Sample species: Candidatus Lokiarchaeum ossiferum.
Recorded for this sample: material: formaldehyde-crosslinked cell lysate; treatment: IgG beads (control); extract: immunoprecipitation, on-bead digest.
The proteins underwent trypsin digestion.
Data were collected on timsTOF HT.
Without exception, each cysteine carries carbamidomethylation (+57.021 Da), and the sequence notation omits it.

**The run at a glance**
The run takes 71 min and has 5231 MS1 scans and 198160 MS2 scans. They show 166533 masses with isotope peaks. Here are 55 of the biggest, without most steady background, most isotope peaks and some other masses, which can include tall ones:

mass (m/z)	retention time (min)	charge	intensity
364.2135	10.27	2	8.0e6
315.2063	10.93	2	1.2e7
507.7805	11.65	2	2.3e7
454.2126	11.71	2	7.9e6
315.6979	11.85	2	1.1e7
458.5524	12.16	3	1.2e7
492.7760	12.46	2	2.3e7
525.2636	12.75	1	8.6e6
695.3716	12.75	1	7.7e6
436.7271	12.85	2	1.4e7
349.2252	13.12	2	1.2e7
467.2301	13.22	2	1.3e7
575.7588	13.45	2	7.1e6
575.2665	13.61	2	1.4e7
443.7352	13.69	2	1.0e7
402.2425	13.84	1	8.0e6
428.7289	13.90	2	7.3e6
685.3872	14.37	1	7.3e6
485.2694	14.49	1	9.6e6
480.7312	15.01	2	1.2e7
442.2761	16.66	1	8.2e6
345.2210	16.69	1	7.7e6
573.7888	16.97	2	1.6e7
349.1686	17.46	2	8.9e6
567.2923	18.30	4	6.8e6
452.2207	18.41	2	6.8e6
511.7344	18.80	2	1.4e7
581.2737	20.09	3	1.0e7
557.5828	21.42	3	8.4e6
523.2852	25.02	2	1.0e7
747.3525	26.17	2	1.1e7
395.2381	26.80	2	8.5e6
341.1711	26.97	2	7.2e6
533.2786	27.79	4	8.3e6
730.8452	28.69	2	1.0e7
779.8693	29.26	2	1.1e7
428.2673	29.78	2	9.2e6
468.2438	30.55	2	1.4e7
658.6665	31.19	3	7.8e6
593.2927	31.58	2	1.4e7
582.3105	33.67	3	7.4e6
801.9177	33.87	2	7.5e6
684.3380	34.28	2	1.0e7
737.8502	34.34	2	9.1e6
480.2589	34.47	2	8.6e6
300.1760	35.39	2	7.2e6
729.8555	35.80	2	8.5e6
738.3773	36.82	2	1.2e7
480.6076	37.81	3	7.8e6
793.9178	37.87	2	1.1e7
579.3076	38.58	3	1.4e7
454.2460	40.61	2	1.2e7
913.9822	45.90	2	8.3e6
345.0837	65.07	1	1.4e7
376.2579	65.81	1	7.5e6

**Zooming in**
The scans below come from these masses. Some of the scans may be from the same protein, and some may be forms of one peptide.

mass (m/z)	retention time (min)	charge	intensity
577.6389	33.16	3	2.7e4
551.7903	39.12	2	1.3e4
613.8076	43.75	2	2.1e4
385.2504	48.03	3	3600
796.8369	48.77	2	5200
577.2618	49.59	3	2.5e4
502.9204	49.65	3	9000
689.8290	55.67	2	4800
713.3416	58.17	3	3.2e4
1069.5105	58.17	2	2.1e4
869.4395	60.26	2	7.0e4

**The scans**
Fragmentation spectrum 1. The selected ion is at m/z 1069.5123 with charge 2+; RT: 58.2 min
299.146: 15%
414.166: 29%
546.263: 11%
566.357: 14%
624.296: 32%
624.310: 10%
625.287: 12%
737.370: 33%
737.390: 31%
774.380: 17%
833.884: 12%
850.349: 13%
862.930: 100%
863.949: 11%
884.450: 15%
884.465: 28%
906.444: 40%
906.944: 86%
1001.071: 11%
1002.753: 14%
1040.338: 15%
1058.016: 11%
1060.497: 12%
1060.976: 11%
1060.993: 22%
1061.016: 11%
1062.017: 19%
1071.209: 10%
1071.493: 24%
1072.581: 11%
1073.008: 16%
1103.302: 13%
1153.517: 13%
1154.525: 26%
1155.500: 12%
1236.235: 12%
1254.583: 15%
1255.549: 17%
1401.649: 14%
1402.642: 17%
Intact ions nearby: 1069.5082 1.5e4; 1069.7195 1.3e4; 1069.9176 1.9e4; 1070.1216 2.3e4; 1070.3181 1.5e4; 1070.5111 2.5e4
Best match: YYSPLLFTSEYDLDFHK - 99%
Protein: CpXC domain-containing protein (NEF87_001368, A0ABY6HNJ2)
Fragment ions:
y4	546.26
y6	774.38
y9	1153.52
y10	1254.58
y11	1401.65
y14++	862.93
y15++	906.44
b3	414.17
b5	624.30
b6	737.39
b7	884.45
precursor-H2O++	1060.50
precursor-NH3++	1060.99
y15++ iso1	906.94
y11 iso1	1402.64

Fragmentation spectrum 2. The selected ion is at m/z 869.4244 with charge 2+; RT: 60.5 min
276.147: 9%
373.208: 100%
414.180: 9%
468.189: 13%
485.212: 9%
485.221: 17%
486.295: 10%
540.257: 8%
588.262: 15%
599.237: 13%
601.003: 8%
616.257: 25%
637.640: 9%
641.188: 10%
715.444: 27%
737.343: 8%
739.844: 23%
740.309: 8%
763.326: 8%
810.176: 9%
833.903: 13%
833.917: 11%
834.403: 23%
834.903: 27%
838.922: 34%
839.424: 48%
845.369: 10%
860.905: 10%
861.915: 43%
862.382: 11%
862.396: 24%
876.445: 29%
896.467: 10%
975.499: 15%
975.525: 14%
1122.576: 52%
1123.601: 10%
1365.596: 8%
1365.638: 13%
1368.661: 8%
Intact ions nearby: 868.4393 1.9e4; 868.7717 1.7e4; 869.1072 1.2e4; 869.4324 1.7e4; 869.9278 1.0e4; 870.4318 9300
Best match: APAMNMFVNEFLPEK - 99%
Protein: CpXC domain-containing protein (NEF87_001368, A0ABY6HNJ2)
Fragment ions:
y3	373.21
y4	486.30
y7	876.45
y8	975.53
y9	1122.58
y14++	833.90
b5	485.22
b6	616.26
b7	763.33
b8	862.40
b12	1365.64
b5-NH3	468.19
b6-NH3	599.24
b8-NH3	845.37
a6	588.26
a8	834.40
precursor-NH3++	860.91
internal PAMN	414.18

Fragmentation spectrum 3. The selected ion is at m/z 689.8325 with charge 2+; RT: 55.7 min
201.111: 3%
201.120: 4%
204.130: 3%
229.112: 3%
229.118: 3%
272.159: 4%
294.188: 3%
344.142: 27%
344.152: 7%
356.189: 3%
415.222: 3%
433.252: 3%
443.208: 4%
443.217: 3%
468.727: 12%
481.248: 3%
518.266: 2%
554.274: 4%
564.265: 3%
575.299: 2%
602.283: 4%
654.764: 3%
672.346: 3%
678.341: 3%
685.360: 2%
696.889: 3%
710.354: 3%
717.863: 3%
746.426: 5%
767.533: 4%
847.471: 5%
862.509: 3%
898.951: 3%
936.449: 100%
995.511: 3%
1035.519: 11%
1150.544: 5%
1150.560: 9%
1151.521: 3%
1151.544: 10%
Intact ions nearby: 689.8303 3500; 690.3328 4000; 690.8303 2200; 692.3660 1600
Best match: DIDVPEDLFMGK - 90%
Protein: CpXC domain-containing protein (NEF87_001368, A0ABY6HNJ2)
Fragment ions:
y6	710.35
y8	936.45
y8++	468.73
y9	1035.52
y9++	518.27
y10	1150.54
b2	229.12
b3	344.14
b4	443.22
a2	201.12
a4	415.22
internal PEDLF	602.28

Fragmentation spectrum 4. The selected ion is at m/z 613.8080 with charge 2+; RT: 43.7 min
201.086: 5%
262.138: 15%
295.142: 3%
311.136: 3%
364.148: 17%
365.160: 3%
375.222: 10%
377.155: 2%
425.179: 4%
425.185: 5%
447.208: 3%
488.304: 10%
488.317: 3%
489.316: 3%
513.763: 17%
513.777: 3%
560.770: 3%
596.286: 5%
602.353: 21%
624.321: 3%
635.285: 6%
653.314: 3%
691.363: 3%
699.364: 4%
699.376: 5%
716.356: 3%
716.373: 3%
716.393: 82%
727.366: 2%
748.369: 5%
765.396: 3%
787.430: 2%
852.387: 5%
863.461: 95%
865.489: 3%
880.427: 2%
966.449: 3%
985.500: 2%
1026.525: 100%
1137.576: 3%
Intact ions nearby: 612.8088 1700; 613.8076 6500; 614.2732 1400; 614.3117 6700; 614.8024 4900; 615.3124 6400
Best match: AEYFNNLLDK - 99%
Protein: CpXC domain-containing protein (NEF87_001368, A0ABY6HNJ2)
Fragment ions:
y2	262.14
y3	375.22
y4	488.30
y5	602.35
y6	716.39
y7	863.46
y8	1026.53
y8++	513.76
b2	201.09
b3	364.15
b7	852.39
y6-NH3	699.36
internal YF	311.14
internal YFN	425.18

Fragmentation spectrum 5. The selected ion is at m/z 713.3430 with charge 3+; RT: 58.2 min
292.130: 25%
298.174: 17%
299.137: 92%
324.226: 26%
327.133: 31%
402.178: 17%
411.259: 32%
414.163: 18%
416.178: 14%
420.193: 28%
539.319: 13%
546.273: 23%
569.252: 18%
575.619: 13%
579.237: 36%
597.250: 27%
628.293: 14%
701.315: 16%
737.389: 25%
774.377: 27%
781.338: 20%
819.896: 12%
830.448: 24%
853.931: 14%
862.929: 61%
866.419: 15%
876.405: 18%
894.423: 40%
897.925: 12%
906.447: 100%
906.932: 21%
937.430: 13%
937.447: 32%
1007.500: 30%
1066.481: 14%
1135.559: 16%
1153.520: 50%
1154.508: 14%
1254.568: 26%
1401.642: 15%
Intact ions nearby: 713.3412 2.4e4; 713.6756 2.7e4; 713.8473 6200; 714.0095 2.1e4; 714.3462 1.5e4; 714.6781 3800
The same neutral mass as scan 1, in a different charge state and at about the same time. Shared peaks include scan 1's b6, y4, y6, y9, y10, y11, y14++ and y15++.
Best match: YYSPLLFTSEYDLDFHK - 99%
Protein: CpXC domain-containing protein (NEF87_001368, A0ABY6HNJ2)
Fragment ions:
y4	546.27
y6	774.38
y7	937.45
y8	1066.48
y9	1153.52
y10	1254.57
y11	1401.64
y11++	701.32
y14++	862.93
y14+++	575.62
y15++	906.45
b2	327.13
b3	414.16
b6	737.39
y14-H2O++	853.93
y15-NH3++	897.93
a2	299.14
internal SPL	298.17
internal PLL	324.23
internal SPLL	411.26

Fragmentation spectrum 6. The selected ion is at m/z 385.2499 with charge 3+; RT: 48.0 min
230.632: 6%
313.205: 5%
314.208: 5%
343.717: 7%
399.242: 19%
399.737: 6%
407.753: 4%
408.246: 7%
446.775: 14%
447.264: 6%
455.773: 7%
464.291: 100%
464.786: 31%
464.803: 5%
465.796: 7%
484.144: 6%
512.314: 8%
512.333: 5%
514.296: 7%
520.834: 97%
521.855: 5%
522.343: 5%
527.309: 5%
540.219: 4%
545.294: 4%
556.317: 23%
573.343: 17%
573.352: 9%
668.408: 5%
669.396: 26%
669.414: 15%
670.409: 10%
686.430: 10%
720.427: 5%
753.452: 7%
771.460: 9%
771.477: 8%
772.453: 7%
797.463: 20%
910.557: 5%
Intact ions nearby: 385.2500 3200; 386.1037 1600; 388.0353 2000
Best match: LLLQILERR - 99%
Protein: CpXC domain-containing protein (NEF87_001368, A0ABY6HNJ2)
Fragment ions:
y3++	230.63
y4	573.34
y5	686.43
y5++	343.72
y6++	407.75
y7++	464.29
y8++	520.83
y4-NH3	556.32
y5-H2O	668.41
y5-NH3	669.40
y6-NH3	797.46
y6-NH3++	399.24
y7-NH3	910.56
y7-NH3++	455.77
y8-NH3++	512.31

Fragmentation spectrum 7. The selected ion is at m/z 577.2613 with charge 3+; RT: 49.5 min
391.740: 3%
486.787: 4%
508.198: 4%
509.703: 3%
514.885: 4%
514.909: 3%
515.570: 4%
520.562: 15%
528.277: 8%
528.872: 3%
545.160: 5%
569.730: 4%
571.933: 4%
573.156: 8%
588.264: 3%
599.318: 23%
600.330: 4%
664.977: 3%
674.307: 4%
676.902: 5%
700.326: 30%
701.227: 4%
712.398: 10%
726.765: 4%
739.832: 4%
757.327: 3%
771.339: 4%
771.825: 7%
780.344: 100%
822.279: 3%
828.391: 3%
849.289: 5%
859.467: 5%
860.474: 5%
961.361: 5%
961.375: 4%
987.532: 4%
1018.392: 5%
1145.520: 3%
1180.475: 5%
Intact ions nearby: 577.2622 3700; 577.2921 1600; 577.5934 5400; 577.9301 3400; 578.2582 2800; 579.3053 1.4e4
Best match: GICCDHQFIAFFSK - 99%
Protein: CpXC domain-containing protein (NEF87_001368, A0ABY6HNJ2)
Fragment ions:
y4	528.28
y5	599.32
y6	712.40
y7	859.47
y8	987.53
y11++	700.33
y12++	780.34
y12+++	520.56
b8	1018.39
b8++	509.70
y12-H2O++	771.34
y12-NH3++	771.83
b12-H2O++	739.83
internal CCDH	573.16

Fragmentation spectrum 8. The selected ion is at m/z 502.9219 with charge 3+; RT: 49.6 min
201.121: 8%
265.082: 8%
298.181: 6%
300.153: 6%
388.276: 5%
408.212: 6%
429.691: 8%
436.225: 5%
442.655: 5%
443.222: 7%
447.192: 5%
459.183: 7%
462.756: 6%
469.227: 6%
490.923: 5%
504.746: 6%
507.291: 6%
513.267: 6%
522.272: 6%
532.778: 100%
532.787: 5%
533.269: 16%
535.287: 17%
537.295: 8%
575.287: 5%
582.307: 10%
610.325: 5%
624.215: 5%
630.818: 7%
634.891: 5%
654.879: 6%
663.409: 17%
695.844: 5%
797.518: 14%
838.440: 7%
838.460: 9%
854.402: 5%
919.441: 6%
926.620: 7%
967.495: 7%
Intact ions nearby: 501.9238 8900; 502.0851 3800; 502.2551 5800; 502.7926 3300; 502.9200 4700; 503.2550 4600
Against scan 3, the neutral mass is about 128.09 Da heavier. Shared peaks include scan 3's b4. Moved by the same mass, divided by the ion's charge: scan 3's y6 to 838.44 (y7 here), y8++ to 532.78 (y9++ here), y9++ to 582.31 (y10++ here).
Best match: DIDVPEDLFMGKK - 90%
Protein: CpXC domain-containing protein (NEF87_001368, A0ABY6HNJ2)
Fragment ions:
y7	838.44
y8	967.50
y9++	532.78
y10++	582.31
b4	443.22
y11-H2O++	630.82
a2	201.12

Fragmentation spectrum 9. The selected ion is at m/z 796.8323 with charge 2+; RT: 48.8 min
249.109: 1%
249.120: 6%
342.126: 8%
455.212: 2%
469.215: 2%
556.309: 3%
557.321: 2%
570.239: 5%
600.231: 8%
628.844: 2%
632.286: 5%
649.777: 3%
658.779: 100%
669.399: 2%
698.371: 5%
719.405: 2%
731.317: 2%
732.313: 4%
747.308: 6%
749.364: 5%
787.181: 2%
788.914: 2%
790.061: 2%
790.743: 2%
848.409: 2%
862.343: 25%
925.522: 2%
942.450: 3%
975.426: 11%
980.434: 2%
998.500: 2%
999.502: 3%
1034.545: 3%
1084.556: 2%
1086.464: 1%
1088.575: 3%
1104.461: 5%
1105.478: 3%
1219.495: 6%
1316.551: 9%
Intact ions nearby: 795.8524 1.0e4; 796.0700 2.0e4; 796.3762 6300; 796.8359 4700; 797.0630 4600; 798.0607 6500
Best match: EFPDEIDDYMYR - 99%
Protein: CpXC domain-containing protein (NEF87_001368, A0ABY6HNJ2)
Fragment ions:
y4	632.29
y5	747.31
y6	862.34
y7	975.43
y8	1104.46
y9	1219.50
y10	1316.55
y10++	658.78
y11++	732.31
b6	731.32
y8-H2O	1086.46
y10-H2O++	649.78
b5-H2O	600.23
a2	249.12
internal PDEI	455.21
internal PDEID	570.24

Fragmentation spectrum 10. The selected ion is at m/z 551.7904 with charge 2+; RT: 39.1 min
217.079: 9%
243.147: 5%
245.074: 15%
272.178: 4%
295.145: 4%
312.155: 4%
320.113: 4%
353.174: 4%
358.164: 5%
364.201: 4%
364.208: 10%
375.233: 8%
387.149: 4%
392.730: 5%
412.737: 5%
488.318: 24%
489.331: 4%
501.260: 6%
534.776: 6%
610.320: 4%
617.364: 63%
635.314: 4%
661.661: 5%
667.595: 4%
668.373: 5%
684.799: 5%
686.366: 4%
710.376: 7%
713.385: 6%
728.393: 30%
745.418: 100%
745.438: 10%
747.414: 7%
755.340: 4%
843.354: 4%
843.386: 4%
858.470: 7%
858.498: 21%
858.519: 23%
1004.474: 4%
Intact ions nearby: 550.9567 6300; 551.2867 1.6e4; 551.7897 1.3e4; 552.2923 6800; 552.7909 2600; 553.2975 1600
Best match: DEIQELSLR - 99%
Protein: CpXC domain-containing protein (NEF87_001368, A0ABY6HNJ2)
Fragment ions:
y3	375.23
y4	488.32
y5	617.36
y6	745.42
y7	858.50
b2	245.07
b3	358.16
y6-NH3	728.39
y6-H2O++	364.21
a2	217.08

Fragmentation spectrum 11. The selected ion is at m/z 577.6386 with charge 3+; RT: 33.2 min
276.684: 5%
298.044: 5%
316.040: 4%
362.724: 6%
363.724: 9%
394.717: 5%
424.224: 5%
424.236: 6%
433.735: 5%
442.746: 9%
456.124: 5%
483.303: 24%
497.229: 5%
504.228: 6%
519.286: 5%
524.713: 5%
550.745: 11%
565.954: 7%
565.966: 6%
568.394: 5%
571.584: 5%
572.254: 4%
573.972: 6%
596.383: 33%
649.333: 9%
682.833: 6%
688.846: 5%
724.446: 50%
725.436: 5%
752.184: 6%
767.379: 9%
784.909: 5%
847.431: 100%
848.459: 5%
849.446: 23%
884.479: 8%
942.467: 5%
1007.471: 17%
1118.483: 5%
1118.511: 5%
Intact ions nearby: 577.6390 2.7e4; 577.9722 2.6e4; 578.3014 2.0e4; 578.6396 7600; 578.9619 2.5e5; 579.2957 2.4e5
Best match: RLVNIQCPTCQTIK - 90%
Protein: CpXC domain-containing protein (NEF87_001368, A0ABY6HNJ2)
Fragment ions:
y5	649.33
y7	847.43
y7++	424.22
y8	1007.47
y8++	504.23
b4	483.30
b5	596.38
b6	724.45
b6++	362.72
b7	884.48
b7++	442.75
y9-NH3	1118.51
b7-H2O++	433.74
a5	568.39

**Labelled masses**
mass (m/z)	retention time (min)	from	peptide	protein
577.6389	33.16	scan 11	RLVNIQCPTCQTIK	CpXC domain-containing protein (A0ABY6HNJ2)
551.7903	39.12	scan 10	DEIQELSLR	CpXC domain-containing protein (A0ABY6HNJ2)
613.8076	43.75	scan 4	AEYFNNLLDK	CpXC domain-containing protein (A0ABY6HNJ2)
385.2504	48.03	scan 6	LLLQILERR	CpXC domain-containing protein (A0ABY6HNJ2)
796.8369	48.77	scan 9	EFPDEIDDYMYR	CpXC domain-containing protein (A0ABY6HNJ2)
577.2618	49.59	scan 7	GICCDHQFIAFFSK	CpXC domain-containing protein (A0ABY6HNJ2)
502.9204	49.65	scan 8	DIDVPEDLFMGKK	CpXC domain-containing protein (A0ABY6HNJ2)
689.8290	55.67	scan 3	DIDVPEDLFMGK	CpXC domain-containing protein (A0ABY6HNJ2)
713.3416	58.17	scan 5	YYSPLLFTSEYDLDFHK	CpXC domain-containing protein (A0ABY6HNJ2)
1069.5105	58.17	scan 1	YYSPLLFTSEYDLDFHK	CpXC domain-containing protein (A0ABY6HNJ2)
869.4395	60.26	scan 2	APAMNMFVNEFLPEK	CpXC domain-containing protein (A0ABY6HNJ2)

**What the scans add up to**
- Scans 1, 2, 3, 4, 5, 6, 7, 8, 9, 10 and 11: 10 peptides of CpXC domain-containing protein (NEF87_001368, A0ABY6HNJ2). These scans cover residues 5-31, 42-55, 75-83, 120-151, 210-219 and 235-255 of its 275 residues.